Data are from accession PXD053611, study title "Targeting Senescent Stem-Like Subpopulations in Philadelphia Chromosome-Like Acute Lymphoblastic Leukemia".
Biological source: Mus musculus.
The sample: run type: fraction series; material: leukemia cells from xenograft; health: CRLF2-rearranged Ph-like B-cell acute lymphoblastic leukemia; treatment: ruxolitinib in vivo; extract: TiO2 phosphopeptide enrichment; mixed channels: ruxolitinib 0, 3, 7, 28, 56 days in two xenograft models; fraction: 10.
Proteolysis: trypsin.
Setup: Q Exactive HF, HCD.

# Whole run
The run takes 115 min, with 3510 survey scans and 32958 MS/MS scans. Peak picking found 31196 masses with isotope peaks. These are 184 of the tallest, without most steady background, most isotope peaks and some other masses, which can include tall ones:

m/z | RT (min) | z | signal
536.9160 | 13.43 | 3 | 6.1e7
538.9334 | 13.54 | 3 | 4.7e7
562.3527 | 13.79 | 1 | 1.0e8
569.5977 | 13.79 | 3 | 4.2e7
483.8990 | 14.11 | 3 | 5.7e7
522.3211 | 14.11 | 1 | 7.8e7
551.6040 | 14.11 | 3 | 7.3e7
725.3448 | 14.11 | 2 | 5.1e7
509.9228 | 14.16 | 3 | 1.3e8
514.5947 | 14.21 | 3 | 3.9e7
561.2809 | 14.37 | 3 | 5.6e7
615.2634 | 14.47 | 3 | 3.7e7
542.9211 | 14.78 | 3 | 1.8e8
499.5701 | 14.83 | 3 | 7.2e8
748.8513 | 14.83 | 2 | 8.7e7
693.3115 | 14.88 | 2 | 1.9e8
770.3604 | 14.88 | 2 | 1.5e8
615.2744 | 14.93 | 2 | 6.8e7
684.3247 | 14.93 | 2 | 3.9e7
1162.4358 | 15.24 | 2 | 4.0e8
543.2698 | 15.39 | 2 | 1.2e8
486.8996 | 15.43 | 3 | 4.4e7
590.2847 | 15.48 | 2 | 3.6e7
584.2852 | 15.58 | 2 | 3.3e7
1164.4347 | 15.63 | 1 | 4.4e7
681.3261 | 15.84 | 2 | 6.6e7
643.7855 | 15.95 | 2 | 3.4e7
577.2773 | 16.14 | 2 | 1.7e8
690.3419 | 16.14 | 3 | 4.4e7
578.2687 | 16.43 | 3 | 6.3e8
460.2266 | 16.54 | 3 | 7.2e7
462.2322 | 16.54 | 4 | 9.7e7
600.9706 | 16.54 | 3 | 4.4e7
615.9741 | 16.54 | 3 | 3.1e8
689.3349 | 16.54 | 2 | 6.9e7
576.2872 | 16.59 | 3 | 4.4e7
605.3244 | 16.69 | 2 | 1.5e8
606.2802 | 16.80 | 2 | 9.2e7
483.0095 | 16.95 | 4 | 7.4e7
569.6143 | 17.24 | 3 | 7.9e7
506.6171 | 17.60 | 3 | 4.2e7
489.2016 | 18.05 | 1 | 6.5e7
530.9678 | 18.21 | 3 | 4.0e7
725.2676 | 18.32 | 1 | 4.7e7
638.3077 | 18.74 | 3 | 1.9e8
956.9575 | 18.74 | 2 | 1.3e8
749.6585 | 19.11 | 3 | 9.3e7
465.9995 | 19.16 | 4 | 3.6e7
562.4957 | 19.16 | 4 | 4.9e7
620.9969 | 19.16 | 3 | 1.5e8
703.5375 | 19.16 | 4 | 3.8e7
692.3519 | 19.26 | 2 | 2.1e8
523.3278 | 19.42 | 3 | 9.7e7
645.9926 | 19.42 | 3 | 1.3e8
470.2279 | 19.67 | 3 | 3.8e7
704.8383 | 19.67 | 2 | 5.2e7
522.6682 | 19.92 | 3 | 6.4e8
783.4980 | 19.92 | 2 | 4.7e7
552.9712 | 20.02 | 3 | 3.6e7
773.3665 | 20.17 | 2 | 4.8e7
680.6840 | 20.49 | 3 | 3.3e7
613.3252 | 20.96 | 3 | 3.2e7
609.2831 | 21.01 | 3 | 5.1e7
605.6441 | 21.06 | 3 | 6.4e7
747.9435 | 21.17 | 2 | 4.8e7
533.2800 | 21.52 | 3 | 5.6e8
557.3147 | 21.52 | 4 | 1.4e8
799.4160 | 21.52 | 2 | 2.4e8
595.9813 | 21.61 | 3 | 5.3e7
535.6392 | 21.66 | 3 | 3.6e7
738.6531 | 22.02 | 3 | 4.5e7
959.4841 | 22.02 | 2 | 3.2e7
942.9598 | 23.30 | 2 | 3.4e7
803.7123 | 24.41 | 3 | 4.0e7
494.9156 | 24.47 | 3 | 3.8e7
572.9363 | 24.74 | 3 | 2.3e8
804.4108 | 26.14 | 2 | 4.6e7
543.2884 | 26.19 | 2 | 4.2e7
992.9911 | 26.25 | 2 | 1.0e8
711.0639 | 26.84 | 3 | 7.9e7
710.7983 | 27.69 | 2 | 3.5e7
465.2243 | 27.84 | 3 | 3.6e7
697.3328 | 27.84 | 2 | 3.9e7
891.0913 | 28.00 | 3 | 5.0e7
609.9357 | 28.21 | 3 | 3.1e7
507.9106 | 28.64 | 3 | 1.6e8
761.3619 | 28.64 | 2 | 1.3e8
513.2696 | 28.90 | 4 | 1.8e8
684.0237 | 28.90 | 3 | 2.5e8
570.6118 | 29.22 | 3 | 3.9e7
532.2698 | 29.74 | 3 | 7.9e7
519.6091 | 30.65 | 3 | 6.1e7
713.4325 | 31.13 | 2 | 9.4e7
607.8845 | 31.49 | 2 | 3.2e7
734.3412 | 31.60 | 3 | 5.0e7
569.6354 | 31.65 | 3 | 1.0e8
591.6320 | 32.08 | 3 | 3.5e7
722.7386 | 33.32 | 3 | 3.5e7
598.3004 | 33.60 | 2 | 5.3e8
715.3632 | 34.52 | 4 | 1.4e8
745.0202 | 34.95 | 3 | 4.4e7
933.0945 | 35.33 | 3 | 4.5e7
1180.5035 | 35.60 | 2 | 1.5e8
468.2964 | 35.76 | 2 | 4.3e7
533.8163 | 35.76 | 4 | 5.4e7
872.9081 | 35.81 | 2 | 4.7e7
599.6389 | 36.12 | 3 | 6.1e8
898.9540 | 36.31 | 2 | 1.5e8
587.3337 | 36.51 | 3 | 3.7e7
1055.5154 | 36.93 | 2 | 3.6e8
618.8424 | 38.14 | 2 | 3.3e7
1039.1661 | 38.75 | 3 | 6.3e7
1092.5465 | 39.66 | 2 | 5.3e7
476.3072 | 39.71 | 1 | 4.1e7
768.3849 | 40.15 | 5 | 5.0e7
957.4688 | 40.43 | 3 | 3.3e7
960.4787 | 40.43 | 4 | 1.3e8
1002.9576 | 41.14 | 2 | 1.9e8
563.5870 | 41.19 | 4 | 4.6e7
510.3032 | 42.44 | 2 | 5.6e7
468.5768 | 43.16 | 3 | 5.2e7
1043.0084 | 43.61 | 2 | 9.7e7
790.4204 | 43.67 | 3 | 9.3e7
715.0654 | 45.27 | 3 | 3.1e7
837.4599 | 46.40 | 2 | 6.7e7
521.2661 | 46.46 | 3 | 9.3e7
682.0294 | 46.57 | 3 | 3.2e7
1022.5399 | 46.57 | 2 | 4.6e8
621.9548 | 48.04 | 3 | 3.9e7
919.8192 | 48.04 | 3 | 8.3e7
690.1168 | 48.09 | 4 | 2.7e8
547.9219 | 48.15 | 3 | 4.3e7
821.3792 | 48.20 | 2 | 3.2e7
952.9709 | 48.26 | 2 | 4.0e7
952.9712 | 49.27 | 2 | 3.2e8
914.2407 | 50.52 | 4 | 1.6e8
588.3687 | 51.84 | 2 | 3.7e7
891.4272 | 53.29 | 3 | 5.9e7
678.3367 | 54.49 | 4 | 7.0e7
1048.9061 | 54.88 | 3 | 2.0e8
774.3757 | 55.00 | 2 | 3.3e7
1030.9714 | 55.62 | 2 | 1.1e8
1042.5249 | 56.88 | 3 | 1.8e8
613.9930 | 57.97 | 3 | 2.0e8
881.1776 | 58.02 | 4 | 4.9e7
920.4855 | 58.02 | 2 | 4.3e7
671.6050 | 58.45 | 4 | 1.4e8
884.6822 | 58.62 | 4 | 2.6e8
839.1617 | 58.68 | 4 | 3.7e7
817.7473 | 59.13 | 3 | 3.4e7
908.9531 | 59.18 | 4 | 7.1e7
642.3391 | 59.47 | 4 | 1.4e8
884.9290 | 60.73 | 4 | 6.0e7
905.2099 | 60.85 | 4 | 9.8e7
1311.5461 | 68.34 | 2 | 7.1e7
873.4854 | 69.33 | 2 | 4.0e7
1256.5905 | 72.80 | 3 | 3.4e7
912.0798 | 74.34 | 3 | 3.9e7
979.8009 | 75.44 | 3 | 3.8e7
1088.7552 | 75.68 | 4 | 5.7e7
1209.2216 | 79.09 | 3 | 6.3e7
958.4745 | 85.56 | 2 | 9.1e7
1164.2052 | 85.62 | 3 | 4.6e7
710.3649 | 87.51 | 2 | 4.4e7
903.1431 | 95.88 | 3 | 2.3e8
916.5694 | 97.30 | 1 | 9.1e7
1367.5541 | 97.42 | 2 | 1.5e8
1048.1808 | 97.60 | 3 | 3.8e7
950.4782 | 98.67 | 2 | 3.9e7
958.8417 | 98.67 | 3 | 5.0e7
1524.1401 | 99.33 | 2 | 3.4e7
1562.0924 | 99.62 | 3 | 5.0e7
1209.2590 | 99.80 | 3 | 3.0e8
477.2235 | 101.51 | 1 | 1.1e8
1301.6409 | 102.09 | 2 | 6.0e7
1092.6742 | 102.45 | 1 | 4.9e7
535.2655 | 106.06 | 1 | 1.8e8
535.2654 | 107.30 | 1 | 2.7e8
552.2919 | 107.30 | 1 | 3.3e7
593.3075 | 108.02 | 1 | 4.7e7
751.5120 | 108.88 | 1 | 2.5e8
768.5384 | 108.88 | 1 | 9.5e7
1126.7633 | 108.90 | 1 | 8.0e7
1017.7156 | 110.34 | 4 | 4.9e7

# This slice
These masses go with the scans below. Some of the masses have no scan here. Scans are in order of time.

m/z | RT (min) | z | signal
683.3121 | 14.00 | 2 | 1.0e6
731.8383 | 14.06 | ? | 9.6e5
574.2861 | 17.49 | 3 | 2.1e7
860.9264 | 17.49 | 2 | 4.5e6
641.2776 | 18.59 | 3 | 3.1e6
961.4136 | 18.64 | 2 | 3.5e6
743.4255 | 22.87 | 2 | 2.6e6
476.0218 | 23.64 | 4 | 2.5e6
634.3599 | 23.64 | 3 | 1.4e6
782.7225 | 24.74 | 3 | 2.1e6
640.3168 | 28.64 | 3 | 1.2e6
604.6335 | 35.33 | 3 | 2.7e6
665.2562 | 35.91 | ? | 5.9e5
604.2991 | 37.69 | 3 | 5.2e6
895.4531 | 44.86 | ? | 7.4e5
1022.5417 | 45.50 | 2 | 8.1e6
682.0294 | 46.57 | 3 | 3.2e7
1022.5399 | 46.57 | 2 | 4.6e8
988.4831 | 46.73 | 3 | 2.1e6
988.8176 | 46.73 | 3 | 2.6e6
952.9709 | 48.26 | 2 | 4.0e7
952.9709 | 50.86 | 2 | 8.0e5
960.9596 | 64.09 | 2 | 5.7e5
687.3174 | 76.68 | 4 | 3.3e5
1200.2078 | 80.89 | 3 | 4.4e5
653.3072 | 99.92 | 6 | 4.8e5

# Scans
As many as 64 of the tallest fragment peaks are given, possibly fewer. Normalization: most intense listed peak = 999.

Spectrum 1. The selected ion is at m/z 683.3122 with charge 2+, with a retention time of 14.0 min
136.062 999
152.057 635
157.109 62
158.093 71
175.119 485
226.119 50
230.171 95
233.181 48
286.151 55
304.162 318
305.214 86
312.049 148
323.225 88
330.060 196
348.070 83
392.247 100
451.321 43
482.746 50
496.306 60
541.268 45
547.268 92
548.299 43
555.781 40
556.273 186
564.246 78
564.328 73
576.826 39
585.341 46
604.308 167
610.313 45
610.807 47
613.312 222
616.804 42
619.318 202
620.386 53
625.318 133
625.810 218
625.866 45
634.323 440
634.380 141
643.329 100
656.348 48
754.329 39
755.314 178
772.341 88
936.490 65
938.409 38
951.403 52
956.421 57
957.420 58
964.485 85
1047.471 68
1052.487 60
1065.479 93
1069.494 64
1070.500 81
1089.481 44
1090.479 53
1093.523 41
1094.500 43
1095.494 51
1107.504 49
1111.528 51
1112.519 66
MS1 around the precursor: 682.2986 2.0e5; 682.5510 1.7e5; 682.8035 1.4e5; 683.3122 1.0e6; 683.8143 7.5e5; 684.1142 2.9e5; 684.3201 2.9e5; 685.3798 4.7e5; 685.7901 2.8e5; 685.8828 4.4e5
Peptide: (+304.21)-SS(+79.97)SRMEER (tentative); (+304.21)-SSS(+79.97)RMEER (tentative)
The doubt is over which residue is modified.
Identified fragments for the first candidate:
- 157.109: y1-H2O
- 158.093: y1-NH3
- 175.119: y1
- 286.151: y2-H2O
- 304.162: y2
- 305.214: cleaved tag
- 392.247: b1
- 482.746: b6-H3PO4++
- 547.268: b7-H3PO4++
- 548.299: b3-H3PO4
- 564.246: y4
- 634.323: parent-H3PO4++
- 964.485: b6-H3PO4
- 1093.523: b7-H3PO4

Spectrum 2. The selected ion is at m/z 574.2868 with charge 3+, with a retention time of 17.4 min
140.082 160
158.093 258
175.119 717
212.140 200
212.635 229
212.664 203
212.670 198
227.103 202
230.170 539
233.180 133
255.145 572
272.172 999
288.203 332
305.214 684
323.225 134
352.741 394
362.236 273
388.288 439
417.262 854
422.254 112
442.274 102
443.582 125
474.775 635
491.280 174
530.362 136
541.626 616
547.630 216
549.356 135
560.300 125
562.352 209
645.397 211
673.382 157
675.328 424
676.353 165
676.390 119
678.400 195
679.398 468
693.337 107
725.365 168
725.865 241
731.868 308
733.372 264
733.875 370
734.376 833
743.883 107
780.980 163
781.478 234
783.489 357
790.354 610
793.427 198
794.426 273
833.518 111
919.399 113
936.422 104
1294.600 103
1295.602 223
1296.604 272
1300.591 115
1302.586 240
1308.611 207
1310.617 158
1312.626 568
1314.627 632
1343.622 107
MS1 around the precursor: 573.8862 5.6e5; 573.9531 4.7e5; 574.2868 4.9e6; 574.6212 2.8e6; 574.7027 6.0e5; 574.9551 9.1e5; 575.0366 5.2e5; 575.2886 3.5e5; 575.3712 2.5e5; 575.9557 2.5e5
Peptide: (+304.21)-GES(+79.97)DDEK(+304.21)PR (confident)
Identified fragments:
- 158.093: y1-NH3
- 175.119: y1
- 255.145: y2-NH3
- 272.172: y2
- 305.214: cleaved tag
- 352.741: y3++
- 362.236: b1
- 417.262: y4++
- 474.775: y5++
- 491.280: b2
- 541.626: parent-H3PO4+++
- 560.300: b3-H3PO4
- 675.328: b4-H3PO4
- 676.353: b7-H3PO4++
- 790.354: b5-H3PO4
- 833.518: y4
- 919.399: b6-H3PO4

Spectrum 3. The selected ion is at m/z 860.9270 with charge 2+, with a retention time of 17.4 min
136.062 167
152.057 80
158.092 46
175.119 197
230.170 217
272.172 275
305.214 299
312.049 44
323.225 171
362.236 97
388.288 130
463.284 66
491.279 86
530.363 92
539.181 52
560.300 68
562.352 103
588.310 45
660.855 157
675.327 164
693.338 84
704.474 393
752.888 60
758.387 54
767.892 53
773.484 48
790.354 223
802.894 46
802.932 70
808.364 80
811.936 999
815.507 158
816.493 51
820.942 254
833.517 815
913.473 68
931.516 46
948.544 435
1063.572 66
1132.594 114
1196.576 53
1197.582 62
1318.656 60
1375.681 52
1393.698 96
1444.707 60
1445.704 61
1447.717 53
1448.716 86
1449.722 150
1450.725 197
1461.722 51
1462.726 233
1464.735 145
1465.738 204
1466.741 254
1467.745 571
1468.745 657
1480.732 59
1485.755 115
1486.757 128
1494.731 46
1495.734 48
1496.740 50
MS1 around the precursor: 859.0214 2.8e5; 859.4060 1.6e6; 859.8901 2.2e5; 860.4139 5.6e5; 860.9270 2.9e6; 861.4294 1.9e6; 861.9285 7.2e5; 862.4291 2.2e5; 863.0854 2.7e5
The same neutral mass as scan 2, at another charge and at about the same time. Shared peaks include that scan's b1, b2, y1, y2 and y4.
Peptide: (+304.21)-GES(+79.97)DDEK(+304.21)PR (confident)
Identified fragments:
- 158.092: y1-NH3
- 175.119: y1
- 272.172: y2
- 305.214: cleaved tag
- 362.236: b1
- 463.284: a2
- 491.279: b2
- 530.363: internal-K(+304.21)P
- 560.300: b3-H3PO4
- 562.352: internal-EK(+304.21)
- 675.327: b4-H3PO4
- 704.474: y3
- 790.354: b5-H3PO4
- 811.936: parent-H3PO4++
- 815.507: y4-H2O
- 816.493: y4-NH3
- 833.517: y4
- 931.516: y5-NH3
- 948.544: y5
- 1063.572: y6
- 1132.594: y7-H3PO4

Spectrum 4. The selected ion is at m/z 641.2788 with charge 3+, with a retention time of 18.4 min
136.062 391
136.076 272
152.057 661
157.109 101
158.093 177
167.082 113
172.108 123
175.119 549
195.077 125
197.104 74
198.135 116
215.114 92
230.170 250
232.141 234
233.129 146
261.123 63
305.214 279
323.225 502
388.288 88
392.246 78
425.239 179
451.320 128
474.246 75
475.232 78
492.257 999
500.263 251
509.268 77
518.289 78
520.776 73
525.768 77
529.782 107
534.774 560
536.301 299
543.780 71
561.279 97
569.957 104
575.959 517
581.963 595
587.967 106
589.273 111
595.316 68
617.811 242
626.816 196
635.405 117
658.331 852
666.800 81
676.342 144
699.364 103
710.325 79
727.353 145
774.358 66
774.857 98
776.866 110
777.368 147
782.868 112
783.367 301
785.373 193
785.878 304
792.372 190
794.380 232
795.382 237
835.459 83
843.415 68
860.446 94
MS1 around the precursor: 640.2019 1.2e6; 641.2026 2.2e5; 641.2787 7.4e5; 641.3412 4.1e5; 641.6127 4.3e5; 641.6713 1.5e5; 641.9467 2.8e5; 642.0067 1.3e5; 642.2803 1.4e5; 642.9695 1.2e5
Peptide: (+304.21)-SGSYSGRS(+79.97)PS(+79.97)PYGR (confident)
Identified fragments:
- 136.076: imm Y
- 157.109: y1-H2O
- 158.093: y1-NH3
- 175.119: y1
- 215.114: y2-NH3
- 232.141: y2
- 305.214: cleaved tag
- 392.246: b1
- 474.246: y4-H2O
- 475.232: y4-NH3
- 492.257: y4
- 500.263: b7++
- 518.289: b3-H2O
- 534.774: b8-H3PO4++
- 536.301: b3
- 561.279: y5-H3PO4
- 658.331: y6-H3PO4
- 666.800: b10-H3PO4++
- 699.364: b4
- 843.415: b6

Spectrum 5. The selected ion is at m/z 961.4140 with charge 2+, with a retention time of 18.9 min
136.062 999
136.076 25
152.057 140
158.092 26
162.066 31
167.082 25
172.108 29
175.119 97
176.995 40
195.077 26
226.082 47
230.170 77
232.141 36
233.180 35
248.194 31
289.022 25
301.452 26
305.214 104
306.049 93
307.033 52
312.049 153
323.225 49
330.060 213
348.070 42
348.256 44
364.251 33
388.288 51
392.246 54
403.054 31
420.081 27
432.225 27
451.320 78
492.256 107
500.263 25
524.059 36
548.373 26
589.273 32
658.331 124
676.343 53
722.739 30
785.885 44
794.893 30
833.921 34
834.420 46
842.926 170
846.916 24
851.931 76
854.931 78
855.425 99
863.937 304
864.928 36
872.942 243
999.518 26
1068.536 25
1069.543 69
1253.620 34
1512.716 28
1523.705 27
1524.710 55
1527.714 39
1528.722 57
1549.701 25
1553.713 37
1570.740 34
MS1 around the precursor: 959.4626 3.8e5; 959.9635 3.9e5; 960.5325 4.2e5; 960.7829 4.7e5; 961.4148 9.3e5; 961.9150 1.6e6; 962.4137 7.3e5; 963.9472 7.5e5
Same neutral mass as scan 4, at another charge and at about the same time. Shared peaks include scan 4's b1, b7++, y1, y2 and y4.
Peptide: (+304.21)-SGSYSGRS(+79.97)PS(+79.97)PYGR (fairly confident)
Identified fragments:
- 136.076: imm Y
- 158.092: y1-NH3
- 175.119: y1
- 232.141: y2
- 305.214: cleaved tag
- 364.251: a1
- 392.246: b1
- 492.256: y4
- 500.263: b7++
- 658.331: y6-H3PO4
- 999.518: b7
- 1068.536: b8-H3PO4

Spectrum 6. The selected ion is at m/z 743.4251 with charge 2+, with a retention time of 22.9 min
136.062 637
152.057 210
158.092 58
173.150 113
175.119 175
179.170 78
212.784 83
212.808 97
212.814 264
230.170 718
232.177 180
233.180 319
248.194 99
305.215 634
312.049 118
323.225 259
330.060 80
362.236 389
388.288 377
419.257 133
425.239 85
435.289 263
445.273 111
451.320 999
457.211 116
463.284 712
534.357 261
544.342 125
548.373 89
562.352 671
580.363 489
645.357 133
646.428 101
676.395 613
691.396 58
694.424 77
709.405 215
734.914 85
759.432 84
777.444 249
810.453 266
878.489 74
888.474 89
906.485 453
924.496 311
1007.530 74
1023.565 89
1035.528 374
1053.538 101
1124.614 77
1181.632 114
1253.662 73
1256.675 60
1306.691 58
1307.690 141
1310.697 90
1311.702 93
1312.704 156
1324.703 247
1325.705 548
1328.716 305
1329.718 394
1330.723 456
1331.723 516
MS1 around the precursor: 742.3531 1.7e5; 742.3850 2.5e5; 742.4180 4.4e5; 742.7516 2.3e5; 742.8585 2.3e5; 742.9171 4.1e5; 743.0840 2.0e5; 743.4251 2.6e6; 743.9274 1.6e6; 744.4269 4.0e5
Peptide: (+304.21)-GTVNTEEK(+304.21) (confident)
Identified fragments:
- 305.215: cleaved tag
- 362.236: b1
- 435.289: a2
- 445.273: b2-H2O
- 451.320: y1
- 463.284: b2
- 534.357: a3
- 544.342: b3-H2O
- 562.352: b3
- 580.363: y2
- 676.395: b4
- 691.396: y3-H2O
- 709.405: y3
- 734.914: parent-NH3++
- 759.432: b5-H2O
- 777.444: b5
- 810.453: y4
- 878.489: a6
- 888.474: b6-H2O
- 906.485: b6
- 924.496: y5
- 1007.530: a7
- 1023.565: y6
- 1035.528: b7
- 1124.614: y7

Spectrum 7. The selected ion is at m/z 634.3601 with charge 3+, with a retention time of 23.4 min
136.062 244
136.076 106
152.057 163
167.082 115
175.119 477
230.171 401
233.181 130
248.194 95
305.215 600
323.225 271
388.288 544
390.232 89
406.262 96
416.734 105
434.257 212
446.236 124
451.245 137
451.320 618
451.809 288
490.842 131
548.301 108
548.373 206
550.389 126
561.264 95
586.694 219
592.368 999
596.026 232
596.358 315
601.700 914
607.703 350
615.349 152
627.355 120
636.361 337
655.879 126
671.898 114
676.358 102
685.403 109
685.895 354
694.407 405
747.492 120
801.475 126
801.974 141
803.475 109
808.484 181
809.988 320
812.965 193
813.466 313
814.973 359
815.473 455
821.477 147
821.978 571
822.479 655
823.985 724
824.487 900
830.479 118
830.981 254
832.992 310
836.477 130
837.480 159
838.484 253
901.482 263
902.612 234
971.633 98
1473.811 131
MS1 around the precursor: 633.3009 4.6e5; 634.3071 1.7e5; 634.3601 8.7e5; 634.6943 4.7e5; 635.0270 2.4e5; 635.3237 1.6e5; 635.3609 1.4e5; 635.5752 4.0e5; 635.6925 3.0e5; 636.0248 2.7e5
Peptide: (+304.21)-ENQRS(+79.97)PVRVK(+304.21) (confident)
Identified fragments:
- 305.215: cleaved tag
- 406.262: a1
- 416.734: b4++
- 434.257: b1
- 451.245: b5-H3PO4++
- 451.320: y1
- 451.809: y5++
- 548.301: b2
- 550.389: y2
- 601.700: parent-H3PO4+++
- 627.355: b8-H3PO4++
- 676.358: b3
- 901.482: b5-H3PO4
- 902.612: y5
- 971.633: y6-H3PO4

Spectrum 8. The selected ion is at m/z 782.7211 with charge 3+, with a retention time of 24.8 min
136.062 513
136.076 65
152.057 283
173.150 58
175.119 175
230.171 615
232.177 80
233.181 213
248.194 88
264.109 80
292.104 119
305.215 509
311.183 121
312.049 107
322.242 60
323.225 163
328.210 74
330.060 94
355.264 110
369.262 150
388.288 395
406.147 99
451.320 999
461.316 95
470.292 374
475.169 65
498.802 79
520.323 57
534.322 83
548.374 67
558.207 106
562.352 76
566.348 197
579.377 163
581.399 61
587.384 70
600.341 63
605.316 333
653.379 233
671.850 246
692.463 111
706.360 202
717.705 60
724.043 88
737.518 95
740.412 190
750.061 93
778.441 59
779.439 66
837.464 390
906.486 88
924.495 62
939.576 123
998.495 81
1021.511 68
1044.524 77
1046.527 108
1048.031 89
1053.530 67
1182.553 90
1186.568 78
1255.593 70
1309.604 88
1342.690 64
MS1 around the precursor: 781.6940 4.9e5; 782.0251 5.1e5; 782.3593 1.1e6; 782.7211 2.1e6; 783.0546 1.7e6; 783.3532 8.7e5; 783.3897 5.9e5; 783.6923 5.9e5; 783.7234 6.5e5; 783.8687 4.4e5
Peptide: (+304.21)-K(+304.21)SDGAC(+57.02)DS(+79.97)PSSDK(+304.21) (confident)
Identified fragments:
- 305.215: cleaved tag
- 369.262: b1++
- 451.320: y1
- 470.292: b3++
- 498.802: b4++
- 534.322: b5++
- 566.348: y2
- 653.379: y3
- 671.850: b7++
- 706.360: b8-H3PO4++
- 737.518: b1
- 740.412: y4
- 750.061: parent-H3PO4+++
- 837.464: y5
- 906.486: y6-H3PO4
- 939.576: b3
- 1021.511: y7-H3PO4
- 1309.604: y10-H3PO4
- 1342.690: b7

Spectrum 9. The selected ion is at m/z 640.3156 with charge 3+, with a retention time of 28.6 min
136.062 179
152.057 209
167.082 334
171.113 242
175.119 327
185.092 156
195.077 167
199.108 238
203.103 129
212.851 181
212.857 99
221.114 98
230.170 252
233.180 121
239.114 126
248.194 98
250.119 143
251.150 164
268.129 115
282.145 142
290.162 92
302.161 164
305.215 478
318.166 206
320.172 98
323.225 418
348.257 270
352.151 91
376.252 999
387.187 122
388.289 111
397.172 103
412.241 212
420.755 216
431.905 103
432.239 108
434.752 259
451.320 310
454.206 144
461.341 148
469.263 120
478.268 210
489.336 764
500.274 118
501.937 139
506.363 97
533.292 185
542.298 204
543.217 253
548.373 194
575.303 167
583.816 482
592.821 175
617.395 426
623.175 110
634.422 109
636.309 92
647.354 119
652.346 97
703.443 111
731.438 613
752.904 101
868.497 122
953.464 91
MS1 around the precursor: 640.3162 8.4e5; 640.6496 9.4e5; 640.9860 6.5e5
Peptide: (+304.21)-AIQNHSQTHLS(+79.97)PTT (fairly confident)
Identified fragments:
- 171.113: internal-PT-CO
- 199.108: internal-PT
- 203.103: y2-H2O
- 221.114: y2
- 239.114: internal-TH
- 251.150: internal-HL
- 305.215: cleaved tag
- 318.166: y3
- 348.257: a1
- 376.252: b1
- 387.187: y4-H3PO4
- 434.752: b5++
- 454.206: internal-HSQT
- 461.341: a2
- 469.263: b6-H2O++
- 478.268: b6++
- 489.336: b2
- 500.274: y5-H3PO4
- 533.292: b7-H2O++
- 542.298: b7++
- 583.816: b8-H2O++
- 592.821: b8++
- 617.395: b3
- 652.346: b9-H2O++
- 703.443: a4
- 731.438: b4
- 868.497: b5
- 953.464: y9-H3PO4

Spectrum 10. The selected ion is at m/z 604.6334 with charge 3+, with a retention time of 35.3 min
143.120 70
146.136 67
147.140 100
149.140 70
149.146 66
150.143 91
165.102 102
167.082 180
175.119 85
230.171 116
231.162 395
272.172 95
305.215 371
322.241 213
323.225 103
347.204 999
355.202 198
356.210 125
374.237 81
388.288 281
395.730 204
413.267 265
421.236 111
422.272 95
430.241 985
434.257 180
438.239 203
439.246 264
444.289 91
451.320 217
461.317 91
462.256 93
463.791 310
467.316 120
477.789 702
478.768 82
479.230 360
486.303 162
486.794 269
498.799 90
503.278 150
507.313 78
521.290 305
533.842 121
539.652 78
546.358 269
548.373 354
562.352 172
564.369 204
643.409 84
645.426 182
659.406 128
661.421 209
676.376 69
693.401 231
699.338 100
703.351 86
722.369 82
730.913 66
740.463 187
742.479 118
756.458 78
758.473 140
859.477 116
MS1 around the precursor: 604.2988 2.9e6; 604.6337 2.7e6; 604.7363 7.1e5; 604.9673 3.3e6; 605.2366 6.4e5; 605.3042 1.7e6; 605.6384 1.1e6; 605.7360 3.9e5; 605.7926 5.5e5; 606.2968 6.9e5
Peptide: unassigned

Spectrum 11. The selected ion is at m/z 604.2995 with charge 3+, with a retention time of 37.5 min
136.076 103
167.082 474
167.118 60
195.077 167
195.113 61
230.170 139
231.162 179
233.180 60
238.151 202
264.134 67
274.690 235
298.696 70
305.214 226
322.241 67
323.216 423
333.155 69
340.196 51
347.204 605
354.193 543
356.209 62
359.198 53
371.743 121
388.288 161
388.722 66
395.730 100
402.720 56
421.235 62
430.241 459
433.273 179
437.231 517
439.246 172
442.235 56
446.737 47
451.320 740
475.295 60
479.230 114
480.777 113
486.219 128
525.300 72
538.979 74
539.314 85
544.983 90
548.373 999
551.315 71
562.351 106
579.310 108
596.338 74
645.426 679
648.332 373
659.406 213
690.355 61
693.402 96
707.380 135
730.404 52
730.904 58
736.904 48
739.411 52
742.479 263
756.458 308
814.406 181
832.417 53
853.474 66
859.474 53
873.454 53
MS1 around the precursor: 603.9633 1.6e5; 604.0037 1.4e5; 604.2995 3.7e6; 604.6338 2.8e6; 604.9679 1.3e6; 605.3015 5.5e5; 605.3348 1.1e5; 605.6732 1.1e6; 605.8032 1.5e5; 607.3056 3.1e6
Peptide: (+304.21)-RYNY(+79.97)TT(+79.97)PK(+304.21) (tentative); (+304.21)-RY(+79.97)NYTT(+79.97)PK(+304.21) (doubtful); (+304.21)-RY(+79.97)NY(+79.97)TTPK(+304.21) (doubtful); (+304.21)-RYNY(+79.97)T(+79.97)TPK(+304.21) (doubtful)
The doubt is over which residue is modified.
Identified fragments for the first candidate:
- 136.076: imm Y
- 231.162: b1++
- 274.690: y2++
- 305.214: cleaved tag
- 451.320: y1
- 548.373: y2

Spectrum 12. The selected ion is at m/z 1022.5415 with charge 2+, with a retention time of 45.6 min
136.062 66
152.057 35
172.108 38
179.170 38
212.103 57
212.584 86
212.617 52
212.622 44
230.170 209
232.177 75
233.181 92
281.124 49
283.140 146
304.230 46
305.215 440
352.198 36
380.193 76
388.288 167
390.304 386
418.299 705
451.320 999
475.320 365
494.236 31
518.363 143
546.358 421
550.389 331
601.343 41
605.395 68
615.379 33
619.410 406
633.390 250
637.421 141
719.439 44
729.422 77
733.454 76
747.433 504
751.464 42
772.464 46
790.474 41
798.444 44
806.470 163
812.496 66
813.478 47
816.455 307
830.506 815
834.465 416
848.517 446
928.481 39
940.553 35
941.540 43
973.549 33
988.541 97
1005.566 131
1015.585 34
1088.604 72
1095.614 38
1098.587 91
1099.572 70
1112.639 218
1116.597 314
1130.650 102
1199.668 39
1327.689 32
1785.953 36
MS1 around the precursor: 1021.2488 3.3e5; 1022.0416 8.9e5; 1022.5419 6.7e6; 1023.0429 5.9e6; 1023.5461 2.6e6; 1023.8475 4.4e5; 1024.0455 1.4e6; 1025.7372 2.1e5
Peptide: (+304.21)-LGASNSPGQPNS(+79.97)VK(+304.21) (confident)
Identified fragments:
- 212.103: internal-PN
- 283.140: internal-PGQ
- 305.215: cleaved tag
- 380.193: internal-PGQP
- 390.304: a1
- 418.299: b1
- 451.320: y1
- 475.320: b2
- 494.236: internal-PGQPN
- 518.363: a3
- 546.358: b3
- 550.389: y2
- 605.395: a4
- 615.379: b4-H2O
- 619.410: y3-H3PO4
- 633.390: b4
- 719.439: a5
- 729.422: b5-H2O
- 733.454: y4-H3PO4
- 747.433: b5
- 806.470: a6
- 816.455: b6-H2O
- 830.506: y5-H3PO4
- 834.465: b6
- 928.481: y5
- 973.549: parent-H3PO4++
- 988.541: b8
- 1015.585: y7-H3PO4
- 1088.604: a9
- 1098.587: b9-H2O
- 1099.572: b9-NH3
- 1112.639: y8-H3PO4
- 1116.597: b9
- 1199.668: y9-H3PO4
- 1327.689: b11

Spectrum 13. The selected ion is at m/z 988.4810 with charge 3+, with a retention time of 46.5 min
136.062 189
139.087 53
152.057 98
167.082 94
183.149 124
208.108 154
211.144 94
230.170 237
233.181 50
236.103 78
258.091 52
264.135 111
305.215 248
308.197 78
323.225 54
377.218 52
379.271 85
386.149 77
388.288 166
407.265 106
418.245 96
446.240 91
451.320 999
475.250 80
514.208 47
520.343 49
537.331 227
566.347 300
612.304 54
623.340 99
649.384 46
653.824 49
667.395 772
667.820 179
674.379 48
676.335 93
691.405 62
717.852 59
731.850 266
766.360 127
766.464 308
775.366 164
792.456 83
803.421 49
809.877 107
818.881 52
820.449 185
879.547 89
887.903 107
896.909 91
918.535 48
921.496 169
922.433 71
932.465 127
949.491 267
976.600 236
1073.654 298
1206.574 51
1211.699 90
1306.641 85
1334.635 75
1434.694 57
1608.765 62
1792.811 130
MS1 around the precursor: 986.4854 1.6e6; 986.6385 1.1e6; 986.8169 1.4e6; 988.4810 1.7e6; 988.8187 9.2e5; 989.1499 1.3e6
Peptide: (+304.21)-TREEEPC(+57.02)QQSSSS(+79.97)PPLVTDK(+304.21) (leaning); (+304.21)-TREEEPC(+57.02)QQS(+79.97)SSSPPLVTDK(+304.21) (doubtful); (+304.21)-TREEEPC(+57.02)QQSS(+79.97)SSPPLVTDK(+304.21) (doubtful); (+304.21)-TREEEPC(+57.02)QQSSS(+79.97)SPPLVTDK(+304.21) (doubtful)
The doubt is over which residue is modified.
Identified fragments for the first candidate:
- 183.149: internal-PL-CO
- 211.144: internal-PL
- 258.091: internal-PC(+57.02)
- 305.215: cleaved tag
- 308.197: internal-PPL
- 386.149: internal-PC(+57.02)Q
- 407.265: internal-PPLV
- 451.320: y1
- 475.250: b5++
- 514.208: internal-PC(+57.02)QQ
- 537.331: y7++
- 566.347: y2
- 623.340: internal-PPLVTD
- 649.384: y3-H2O
- 667.395: y3
- 667.820: b8++
- 674.379: b3-NH3
- 691.405: b3
- 731.850: b9++
- 766.360: b10-H2O++
- 766.464: y4
- 775.366: b10++
- 792.456: a4
- 803.421: b4-NH3
- 809.877: b11-H2O++
- 818.881: b11++
- 820.449: b4
- 879.547: y5
- 896.909: b13-H3PO4++
- 921.496: a5
- 932.465: b5-NH3
- 949.491: b5
- 976.600: y6
- 1073.654: y7
- 1206.574: b7
- 1306.641: a8
- 1334.635: b8
- 1792.811: b13-H3PO4

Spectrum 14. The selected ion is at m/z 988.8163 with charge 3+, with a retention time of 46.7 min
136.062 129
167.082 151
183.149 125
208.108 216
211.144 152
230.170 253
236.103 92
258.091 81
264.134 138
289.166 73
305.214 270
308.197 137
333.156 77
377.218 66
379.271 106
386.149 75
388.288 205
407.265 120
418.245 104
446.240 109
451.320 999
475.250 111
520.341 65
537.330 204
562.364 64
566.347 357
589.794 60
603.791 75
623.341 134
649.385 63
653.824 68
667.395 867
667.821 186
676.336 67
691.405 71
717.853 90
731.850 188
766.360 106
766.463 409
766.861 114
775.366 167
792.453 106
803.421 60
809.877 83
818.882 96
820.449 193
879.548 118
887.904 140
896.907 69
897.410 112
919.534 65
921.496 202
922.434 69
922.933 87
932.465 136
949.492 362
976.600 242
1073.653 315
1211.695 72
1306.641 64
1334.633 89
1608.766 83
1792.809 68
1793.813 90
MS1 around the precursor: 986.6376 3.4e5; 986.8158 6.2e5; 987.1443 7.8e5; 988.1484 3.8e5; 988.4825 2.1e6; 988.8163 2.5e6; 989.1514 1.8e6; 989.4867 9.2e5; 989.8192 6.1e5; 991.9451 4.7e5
Peptide: (+304.21)-TREEEPC(+57.02)QQSSSS(+79.97)PPLVTDK(+304.21) with an M+1 precursor (leaning); (+304.21)-TREEEPC(+57.02)QQSS(+79.97)SSPPLVTDK(+304.21) with an M+1 precursor (doubtful); (+304.21)-TREEEPC(+57.02)QQS(+79.97)SSSPPLVTDK(+304.21) with an M+1 precursor (doubtful); (+304.21)-TREEEPC(+57.02)QQSSS(+79.97)SPPLVTDK(+304.21) with an M+1 precursor (doubtful)
The doubt is over which residue is modified.
Identified fragments for the first candidate:
- 183.149: internal-PL-CO
- 211.144: internal-PL
- 258.091: internal-PC(+57.02)
- 305.214: cleaved tag
- 308.197: internal-PPL
- 386.149: internal-PC(+57.02)Q
- 407.265: internal-PPLV
- 451.320: y1
- 475.250: b5++
- 537.330: y7++
- 562.364: b2
- 566.347: y2
- 603.791: b7++
- 623.341: internal-PPLVTD
- 649.385: y3-H2O
- 667.395: y3
- 667.821: b8++
- 691.405: b3
- 731.850: b9++
- 766.360: b10-H2O++
- 766.463: y4
- 766.861: b10-H2O++ 13C
- 775.366: b10++
- 792.453: a4
- 803.421: b4-NH3
- 809.877: b11-H2O++
- 818.882: b11++
- 820.449: b4
- 879.548: y5
- 896.907: b13-H3PO4++
- 897.410: b13-H3PO4++ 13C
- 921.496: a5
- 932.465: b5-NH3
- 949.492: b5
- 976.600: y6
- 1073.653: y7
- 1306.641: a8
- 1334.633: b8
- 1792.809: b13-H3PO4
- 1793.813: b13-H3PO4 13C

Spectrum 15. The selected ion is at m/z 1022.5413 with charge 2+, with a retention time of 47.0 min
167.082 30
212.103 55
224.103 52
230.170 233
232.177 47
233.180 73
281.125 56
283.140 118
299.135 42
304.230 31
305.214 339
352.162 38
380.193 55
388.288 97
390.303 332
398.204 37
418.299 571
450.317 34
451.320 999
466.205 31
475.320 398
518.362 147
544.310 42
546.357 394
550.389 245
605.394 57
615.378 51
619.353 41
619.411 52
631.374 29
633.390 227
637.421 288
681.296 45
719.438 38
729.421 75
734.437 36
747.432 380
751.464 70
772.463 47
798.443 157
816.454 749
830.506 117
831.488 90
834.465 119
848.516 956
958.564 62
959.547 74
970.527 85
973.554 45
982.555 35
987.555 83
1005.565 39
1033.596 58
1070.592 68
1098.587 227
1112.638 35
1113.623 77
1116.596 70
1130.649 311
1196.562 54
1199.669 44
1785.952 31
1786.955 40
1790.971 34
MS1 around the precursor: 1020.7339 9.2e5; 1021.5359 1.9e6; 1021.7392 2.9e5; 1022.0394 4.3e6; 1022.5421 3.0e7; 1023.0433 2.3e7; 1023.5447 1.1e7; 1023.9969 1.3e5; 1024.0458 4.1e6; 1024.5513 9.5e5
Same precursor as scan 12. A modification may sit on another residue here, which would move the fragments between the two sites. Recurring here: scan 12's b1, b2, b3, b4, b5, y1 and y2.
Peptide: (+304.21)-LGASNS(+79.97)PGQPNSVK(+304.21) (confident)
Identified fragments:
- 212.103: internal-PN
- 281.125: internal-PNS-H2O
- 283.140: internal-PGQ
- 299.135: internal-PNS
- 305.214: cleaved tag
- 380.193: internal-PGQP
- 390.303: a1
- 398.204: internal-PNSV
- 418.299: b1
- 451.320: y1
- 475.320: b2
- 518.362: a3
- 546.357: b3
- 550.389: y2
- 605.394: a4
- 615.378: b4-H2O
- 619.411: y3-H2O
- 633.390: b4
- 637.421: y3
- 719.438: a5
- 729.421: b5-H2O
- 734.437: y4-NH3
- 747.432: b5
- 751.464: y4
- 816.454: b6-H3PO4
- 830.506: y5-H2O
- 831.488: y5-NH3
- 848.516: y5
- 958.564: y6-H2O
- 959.547: y6-NH3
- 970.527: b8-H3PO4
- 973.554: parent-H3PO4++
- 1033.596: y7
- 1098.587: b9-H3PO4
- 1112.638: y8-H2O
- 1113.623: y8-NH3
- 1130.649: y8
- 1196.562: b9
- 1199.669: y9-H3PO4

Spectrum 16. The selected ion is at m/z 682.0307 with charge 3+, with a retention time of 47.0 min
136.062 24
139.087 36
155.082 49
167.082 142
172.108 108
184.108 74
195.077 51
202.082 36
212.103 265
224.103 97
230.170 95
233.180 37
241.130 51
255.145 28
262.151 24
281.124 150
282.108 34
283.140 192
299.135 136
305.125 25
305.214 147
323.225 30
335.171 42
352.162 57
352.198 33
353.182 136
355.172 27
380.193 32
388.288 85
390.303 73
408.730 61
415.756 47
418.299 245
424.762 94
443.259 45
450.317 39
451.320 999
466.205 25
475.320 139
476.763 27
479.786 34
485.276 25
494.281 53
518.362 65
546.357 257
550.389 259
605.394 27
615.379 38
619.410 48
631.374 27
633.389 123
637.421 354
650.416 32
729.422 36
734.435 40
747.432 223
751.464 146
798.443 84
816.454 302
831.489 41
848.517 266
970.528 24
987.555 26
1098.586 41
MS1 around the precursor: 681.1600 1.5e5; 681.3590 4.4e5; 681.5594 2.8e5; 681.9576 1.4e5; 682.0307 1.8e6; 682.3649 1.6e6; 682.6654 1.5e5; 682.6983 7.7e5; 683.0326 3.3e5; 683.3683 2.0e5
Same neutral mass as scan 12, in a different charge state. A modification may sit on another residue here, which would move the fragments between the two sites. Recurring here: scan 12's b1, b2, b3, b4, b5, y1 and y2.
Peptide: (+304.21)-LGASNS(+79.97)PGQPNSVK(+304.21) (confident)
Identified fragments:
- 155.082: internal-PG
- 184.108: internal-PN-CO
- 202.082: internal-SN
- 212.103: internal-PN
- 281.124: internal-PNS-H2O
- 283.140: internal-PGQ
- 299.135: internal-PNS
- 305.214: cleaved tag
- 380.193: internal-PGQP
- 390.303: a1
- 415.756: y5-H2O++
- 418.299: b1
- 424.762: y5++
- 451.320: y1
- 475.320: b2
- 479.786: y6-H2O++
- 518.362: a3
- 546.357: b3
- 550.389: y2
- 605.394: a4
- 615.379: b4-H2O
- 619.410: y3-H2O
- 633.389: b4
- 637.421: y3
- 729.422: b5-H2O
- 734.435: y4-NH3
- 747.432: b5
- 751.464: y4
- 816.454: b6-H3PO4
- 831.489: y5-NH3
- 848.517: y5
- 970.528: b8-H3PO4
- 1098.586: b9-H3PO4

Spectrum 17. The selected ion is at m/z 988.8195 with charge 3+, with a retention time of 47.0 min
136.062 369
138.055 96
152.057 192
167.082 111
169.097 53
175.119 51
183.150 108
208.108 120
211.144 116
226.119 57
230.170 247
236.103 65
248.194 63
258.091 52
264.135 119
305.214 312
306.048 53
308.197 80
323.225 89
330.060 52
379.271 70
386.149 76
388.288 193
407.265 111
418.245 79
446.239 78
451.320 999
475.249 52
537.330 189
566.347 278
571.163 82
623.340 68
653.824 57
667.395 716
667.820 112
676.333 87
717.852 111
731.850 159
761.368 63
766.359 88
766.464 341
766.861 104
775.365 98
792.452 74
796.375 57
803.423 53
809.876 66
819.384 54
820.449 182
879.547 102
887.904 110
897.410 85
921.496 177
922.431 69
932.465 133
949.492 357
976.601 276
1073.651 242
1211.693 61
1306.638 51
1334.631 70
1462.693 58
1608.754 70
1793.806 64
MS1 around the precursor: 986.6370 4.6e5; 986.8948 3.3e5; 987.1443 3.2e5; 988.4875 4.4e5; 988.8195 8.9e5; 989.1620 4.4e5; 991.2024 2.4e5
Peptide: (+304.21)-TREEEPC(+57.02)QQS(+79.97)SSSPPLVTDK(+304.21) with an M+1 precursor (tentative); (+304.21)-TREEEPC(+57.02)QQSS(+79.97)SSPPLVTDK(+304.21) with an M+1 precursor (doubtful); (+304.21)-TREEEPC(+57.02)QQSSSS(+79.97)PPLVTDK(+304.21) with an M+1 precursor (doubtful)
The doubt is over which residue is modified.
Identified fragments for the first candidate:
- 183.150: internal-PL-CO
- 211.144: internal-PL
- 258.091: internal-PC(+57.02)
- 305.214: cleaved tag
- 308.197: internal-PPL
- 386.149: internal-PC(+57.02)Q
- 407.265: internal-PPLV
- 451.320: y1
- 475.249: b5++
- 537.330: y7++
- 566.347: y2
- 623.340: internal-PPLVTD
- 667.395: y3
- 667.820: b8++
- 731.850: b9++
- 766.359: b10-H3PO4++
- 766.464: y4
- 766.861: b10-H3PO4++ 13C
- 792.452: a4
- 803.423: b4-NH3
- 809.876: b11-H3PO4++
- 820.449: b4
- 879.547: y5
- 921.496: a5
- 932.465: b5-NH3
- 949.492: b5
- 976.601: y6
- 1073.651: y7
- 1306.638: a8
- 1334.631: b8
- 1462.693: b9

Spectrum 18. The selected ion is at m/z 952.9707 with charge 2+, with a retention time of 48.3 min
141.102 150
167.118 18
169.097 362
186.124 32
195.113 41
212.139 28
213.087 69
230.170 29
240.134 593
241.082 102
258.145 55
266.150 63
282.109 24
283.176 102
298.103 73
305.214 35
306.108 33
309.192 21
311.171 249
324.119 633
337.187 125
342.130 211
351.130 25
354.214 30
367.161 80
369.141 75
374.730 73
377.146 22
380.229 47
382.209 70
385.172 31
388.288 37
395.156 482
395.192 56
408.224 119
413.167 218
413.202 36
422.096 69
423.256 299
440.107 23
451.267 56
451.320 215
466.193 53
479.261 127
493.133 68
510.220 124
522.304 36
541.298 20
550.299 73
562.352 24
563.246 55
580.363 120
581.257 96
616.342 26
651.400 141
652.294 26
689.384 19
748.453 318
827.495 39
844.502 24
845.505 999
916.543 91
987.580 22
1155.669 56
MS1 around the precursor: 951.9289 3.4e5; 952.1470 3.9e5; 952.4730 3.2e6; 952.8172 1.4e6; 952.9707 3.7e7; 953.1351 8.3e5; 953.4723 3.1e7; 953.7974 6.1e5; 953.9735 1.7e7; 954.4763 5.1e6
Peptide: (+42.01)-S(+79.97)ETAPAAPAAAPPAEK(+304.21) (leaning)
Identified fragments:
- 240.134: internal-APA
- 241.082: b2-H3PO4
- 266.150: internal-APP
- 305.214: cleaved tag
- 311.171: internal-APAA
- 337.187: internal-PAAP
- 342.130: b3-H3PO4
- 395.192: internal-PPAE
- 408.224: internal-PAAPA
- 413.167: b4-H3PO4
- 422.096: b3-H2O
- 440.107: b3
- 451.320: y1
- 479.261: internal-PAAPAA
- 493.133: b4-H2O
- 510.220: b5-H3PO4
- 562.352: y2-H2O
- 580.363: y2
- 581.257: b6-H3PO4
- 651.400: y3
- 652.294: b7-H3PO4
- 689.384: y12-NH3++
- 748.453: y4
- 827.495: y5-H2O
- 845.505: y5
- 916.543: y6
- 987.580: y7
- 1155.669: y9

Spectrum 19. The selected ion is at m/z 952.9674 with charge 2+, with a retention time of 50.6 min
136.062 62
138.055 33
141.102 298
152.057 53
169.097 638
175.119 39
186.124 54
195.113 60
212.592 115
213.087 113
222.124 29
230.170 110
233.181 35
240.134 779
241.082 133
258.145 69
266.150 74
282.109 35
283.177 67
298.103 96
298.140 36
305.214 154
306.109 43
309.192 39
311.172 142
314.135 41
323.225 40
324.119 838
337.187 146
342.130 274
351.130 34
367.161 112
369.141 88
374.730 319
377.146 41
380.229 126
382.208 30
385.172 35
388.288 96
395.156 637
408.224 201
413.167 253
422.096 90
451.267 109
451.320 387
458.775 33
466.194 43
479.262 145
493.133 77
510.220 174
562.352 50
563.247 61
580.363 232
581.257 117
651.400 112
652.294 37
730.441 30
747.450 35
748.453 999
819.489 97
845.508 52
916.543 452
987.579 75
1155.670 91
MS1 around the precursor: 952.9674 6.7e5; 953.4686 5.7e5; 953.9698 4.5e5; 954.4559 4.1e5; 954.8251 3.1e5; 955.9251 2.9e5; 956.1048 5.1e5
Peptide: (+42.01)-S(+79.97)ETAPAAPAAPAPAEK(+304.21) (fairly confident); (+42.01)-SET(+79.97)APAAPAAPAPAEK(+304.21) (doubtful)
The doubt is over which residue is modified.
Identified fragments for the first candidate:
- 240.134: internal-APA
- 241.082: b2-H3PO4
- 266.150: internal-PAP
- 298.140: internal-PAE
- 305.214: cleaved tag
- 311.172: internal-APAA
- 337.187: internal-PAAP
- 342.130: b3-H3PO4
- 408.224: internal-PAAPA
- 413.167: b4-H3PO4
- 422.096: b3-H2O
- 451.320: y1
- 479.262: internal-PAAPAA
- 493.133: b4-H2O
- 510.220: b5-H3PO4
- 562.352: y2-H2O
- 580.363: y2
- 581.257: b6-H3PO4
- 651.400: y3
- 652.294: b7-H3PO4
- 730.441: y4-H2O
- 748.453: y4
- 819.489: y5
- 916.543: y6
- 987.579: y7
- 1155.670: y9

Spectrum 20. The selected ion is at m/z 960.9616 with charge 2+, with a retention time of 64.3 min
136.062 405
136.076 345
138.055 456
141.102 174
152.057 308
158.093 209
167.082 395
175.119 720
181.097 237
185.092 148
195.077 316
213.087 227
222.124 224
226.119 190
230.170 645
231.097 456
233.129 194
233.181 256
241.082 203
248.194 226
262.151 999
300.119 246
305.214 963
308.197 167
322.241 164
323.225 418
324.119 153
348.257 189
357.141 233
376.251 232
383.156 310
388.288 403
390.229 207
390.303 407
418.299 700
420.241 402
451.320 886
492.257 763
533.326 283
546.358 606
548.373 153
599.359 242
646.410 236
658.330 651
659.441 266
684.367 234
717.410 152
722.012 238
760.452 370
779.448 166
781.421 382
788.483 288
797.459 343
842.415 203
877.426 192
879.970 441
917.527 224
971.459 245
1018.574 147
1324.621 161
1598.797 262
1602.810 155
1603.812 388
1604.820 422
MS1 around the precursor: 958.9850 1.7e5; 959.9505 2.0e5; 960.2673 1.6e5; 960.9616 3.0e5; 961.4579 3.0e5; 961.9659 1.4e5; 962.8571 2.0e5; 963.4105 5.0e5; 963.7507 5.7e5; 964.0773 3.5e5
Peptide: (+304.21)-LQLEETM(+15.99)PS(+79.97)PYGR (confident)
Identified fragments:
- 136.076: imm Y
- 158.093: y1-NH3
- 175.119: y1
- 305.214: cleaved tag
- 390.303: a1
- 418.299: b1
- 492.257: y4
- 546.358: b2
- 658.330: y6-H3PO4
- 659.441: b3
- 788.483: b4
- 917.527: b5
- 1018.574: b6

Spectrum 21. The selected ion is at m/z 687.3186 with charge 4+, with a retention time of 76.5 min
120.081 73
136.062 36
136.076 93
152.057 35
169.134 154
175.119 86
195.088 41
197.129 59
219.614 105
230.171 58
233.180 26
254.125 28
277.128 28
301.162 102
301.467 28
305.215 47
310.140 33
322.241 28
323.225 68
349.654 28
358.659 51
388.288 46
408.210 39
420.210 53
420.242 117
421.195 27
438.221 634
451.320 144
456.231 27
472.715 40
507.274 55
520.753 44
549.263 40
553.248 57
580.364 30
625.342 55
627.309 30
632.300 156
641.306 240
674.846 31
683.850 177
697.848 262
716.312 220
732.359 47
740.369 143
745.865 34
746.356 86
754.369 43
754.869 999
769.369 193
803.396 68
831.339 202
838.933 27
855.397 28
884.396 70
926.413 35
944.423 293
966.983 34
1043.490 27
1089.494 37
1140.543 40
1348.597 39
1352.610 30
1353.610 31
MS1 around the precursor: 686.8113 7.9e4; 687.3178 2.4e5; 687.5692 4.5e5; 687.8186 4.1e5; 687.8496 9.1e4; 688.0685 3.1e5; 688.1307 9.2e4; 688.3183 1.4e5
Peptide: (+304.21)-DSFDDRGPSLNPVLDYDHGS(+79.97)R (confident)
Identified fragments:
- 120.081: imm F
- 136.076: imm Y
- 169.134: internal-PV-CO
- 175.119: y1
- 195.088: internal-HG
- 197.129: internal-PV
- 219.614: y4-H3PO4++
- 277.128: y5-H3PO4++
- 301.162: y3-H3PO4
- 305.215: cleaved tag
- 358.659: y6-H3PO4++
- 420.242: b1
- 438.221: y4-H3PO4
- 472.715: y8-H3PO4++
- 507.274: b2
- 520.753: b6++
- 549.263: b7++
- 553.248: y5-H3PO4
- 632.300: b9-H2O++
- 641.306: b9++
- 697.848: b10++
- 716.312: y6-H3PO4
- 745.865: b11-H2O++
- 746.356: b11-NH3++
- 754.869: b11++
- 769.369: b4
- 803.396: b12++
- 831.339: y7-H3PO4
- 884.396: b5
- 944.423: y8-H3PO4
- 966.983: b15++
- 1043.490: y9-H3PO4
- 1140.543: y10-H3PO4

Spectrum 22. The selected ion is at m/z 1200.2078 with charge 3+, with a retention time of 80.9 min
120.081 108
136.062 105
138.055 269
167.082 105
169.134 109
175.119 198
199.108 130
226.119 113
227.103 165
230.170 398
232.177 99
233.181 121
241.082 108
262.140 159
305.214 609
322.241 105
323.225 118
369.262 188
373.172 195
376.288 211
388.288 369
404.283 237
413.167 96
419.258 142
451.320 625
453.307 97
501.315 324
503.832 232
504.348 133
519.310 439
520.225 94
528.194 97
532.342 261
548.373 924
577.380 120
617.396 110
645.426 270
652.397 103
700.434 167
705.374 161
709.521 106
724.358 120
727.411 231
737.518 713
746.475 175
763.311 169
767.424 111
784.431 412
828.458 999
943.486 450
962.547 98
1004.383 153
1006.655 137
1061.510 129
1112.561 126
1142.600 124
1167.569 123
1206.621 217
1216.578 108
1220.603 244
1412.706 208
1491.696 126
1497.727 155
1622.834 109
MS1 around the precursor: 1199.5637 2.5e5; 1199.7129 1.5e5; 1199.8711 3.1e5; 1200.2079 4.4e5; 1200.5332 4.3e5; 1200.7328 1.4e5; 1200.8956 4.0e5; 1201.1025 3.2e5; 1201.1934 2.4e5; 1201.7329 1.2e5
Peptide: (+304.21)-GGLLTSEEDS(+79.97)GFS(+79.97)TS(+79.97)PK(+304.21)DNS(+79.97)LPK(+304.21) (doubtful); (+304.21)-GGLLTSEEDSGFS(+79.97)T(+79.97)S(+79.97)PK(+304.21)DNS(+79.97)LPK(+304.21) (doubtful); (+304.21)-GGLLTSEEDS(+79.97)GFST(+79.97)S(+79.97)PK(+304.21)DNS(+79.97)LPK(+304.21) (doubtful); (+304.21)-GGLLTSEEDS(+79.97)GFS(+79.97)T(+79.97)SPK(+304.21)DNS(+79.97)LPK(+304.21) (doubtful)
The doubt is over which residue is modified.
Identified fragments for the first candidate:
- 120.081: imm F
- 305.214: cleaved tag
- 419.258: b2
- 451.320: y1
- 504.348: a3
- 532.342: b3
- 548.373: y2
- 645.426: b4
- 746.475: b5
- 828.458: y4
- 962.547: b7
- 1206.621: b9

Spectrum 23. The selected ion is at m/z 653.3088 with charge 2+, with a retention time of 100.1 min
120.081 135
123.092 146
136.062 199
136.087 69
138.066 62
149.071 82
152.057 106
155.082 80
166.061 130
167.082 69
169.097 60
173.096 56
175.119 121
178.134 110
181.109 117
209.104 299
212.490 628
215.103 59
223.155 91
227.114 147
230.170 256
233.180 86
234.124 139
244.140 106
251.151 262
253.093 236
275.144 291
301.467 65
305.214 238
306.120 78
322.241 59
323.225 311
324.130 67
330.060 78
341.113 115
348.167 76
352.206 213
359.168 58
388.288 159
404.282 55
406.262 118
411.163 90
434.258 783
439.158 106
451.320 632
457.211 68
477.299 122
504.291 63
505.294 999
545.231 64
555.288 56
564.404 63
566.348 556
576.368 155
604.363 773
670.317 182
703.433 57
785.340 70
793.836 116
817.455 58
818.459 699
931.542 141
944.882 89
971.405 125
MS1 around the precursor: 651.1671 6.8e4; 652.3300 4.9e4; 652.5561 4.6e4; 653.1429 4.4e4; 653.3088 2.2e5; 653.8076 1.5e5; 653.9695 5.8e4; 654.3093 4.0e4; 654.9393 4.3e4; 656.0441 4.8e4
Peptide: unidentified

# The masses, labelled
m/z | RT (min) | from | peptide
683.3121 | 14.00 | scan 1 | (+304.21)-SS(+79.97)SRMEER (site uncertain)
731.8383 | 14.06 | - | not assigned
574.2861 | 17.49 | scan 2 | (+304.21)-GES(+79.97)DDEK(+304.21)PR
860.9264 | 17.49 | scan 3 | (+304.21)-GES(+79.97)DDEK(+304.21)PR
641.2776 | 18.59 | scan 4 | (+304.21)-SGSYSGRS(+79.97)PS(+79.97)PYGR
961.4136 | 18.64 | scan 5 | (+304.21)-SGSYSGRS(+79.97)PS(+79.97)PYGR
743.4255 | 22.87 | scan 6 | (+304.21)-GTVNTEEK(+304.21)
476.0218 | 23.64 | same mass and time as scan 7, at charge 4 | (+304.21)-ENQRS(+79.97)PVRVK(+304.21)
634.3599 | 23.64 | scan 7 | (+304.21)-ENQRS(+79.97)PVRVK(+304.21)
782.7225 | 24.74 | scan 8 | (+304.21)-K(+304.21)SDGAC(+57.02)DS(+79.97)PSSDK(+304.21)
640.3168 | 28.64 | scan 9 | (+304.21)-AIQNHSQTHLS(+79.97)PTT
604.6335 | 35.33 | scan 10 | not assigned
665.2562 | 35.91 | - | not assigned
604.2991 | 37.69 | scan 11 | (+304.21)-RYNY(+79.97)TT(+79.97)PK(+304.21) (only a guess)
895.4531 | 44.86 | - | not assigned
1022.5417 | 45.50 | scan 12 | (+304.21)-LGASNSPGQPNS(+79.97)VK(+304.21)
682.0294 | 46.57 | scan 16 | (+304.21)-LGASNS(+79.97)PGQPNSVK(+304.21)
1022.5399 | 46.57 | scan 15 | (+304.21)-LGASNS(+79.97)PGQPNSVK(+304.21)
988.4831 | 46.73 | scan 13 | (+304.21)-TREEEPC(+57.02)QQSSSS(+79.97)PPLVTDK(+304.21) (site uncertain)
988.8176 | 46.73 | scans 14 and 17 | (+304.21)-TREEEPC(+57.02)QQSSSS(+79.97)PPLVTDK(+304.21) with an M+1 precursor (site uncertain)
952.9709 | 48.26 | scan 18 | (+42.01)-S(+79.97)ETAPAAPAAAPPAEK(+304.21) (uncertain)
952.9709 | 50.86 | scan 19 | (+42.01)-S(+79.97)ETAPAAPAAPAPAEK(+304.21) (site uncertain)
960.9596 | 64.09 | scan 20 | (+304.21)-LQLEETM(+15.99)PS(+79.97)PYGR
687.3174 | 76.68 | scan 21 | (+304.21)-DSFDDRGPSLNPVLDYDHGS(+79.97)R
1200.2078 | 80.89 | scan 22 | (+304.21)-GGLLTSEEDS(+79.97)GFS(+79.97)TS(+79.97)PK(+304.21)DNS(+79.97)LPK(+304.21) (only a guess)
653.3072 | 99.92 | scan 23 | not assigned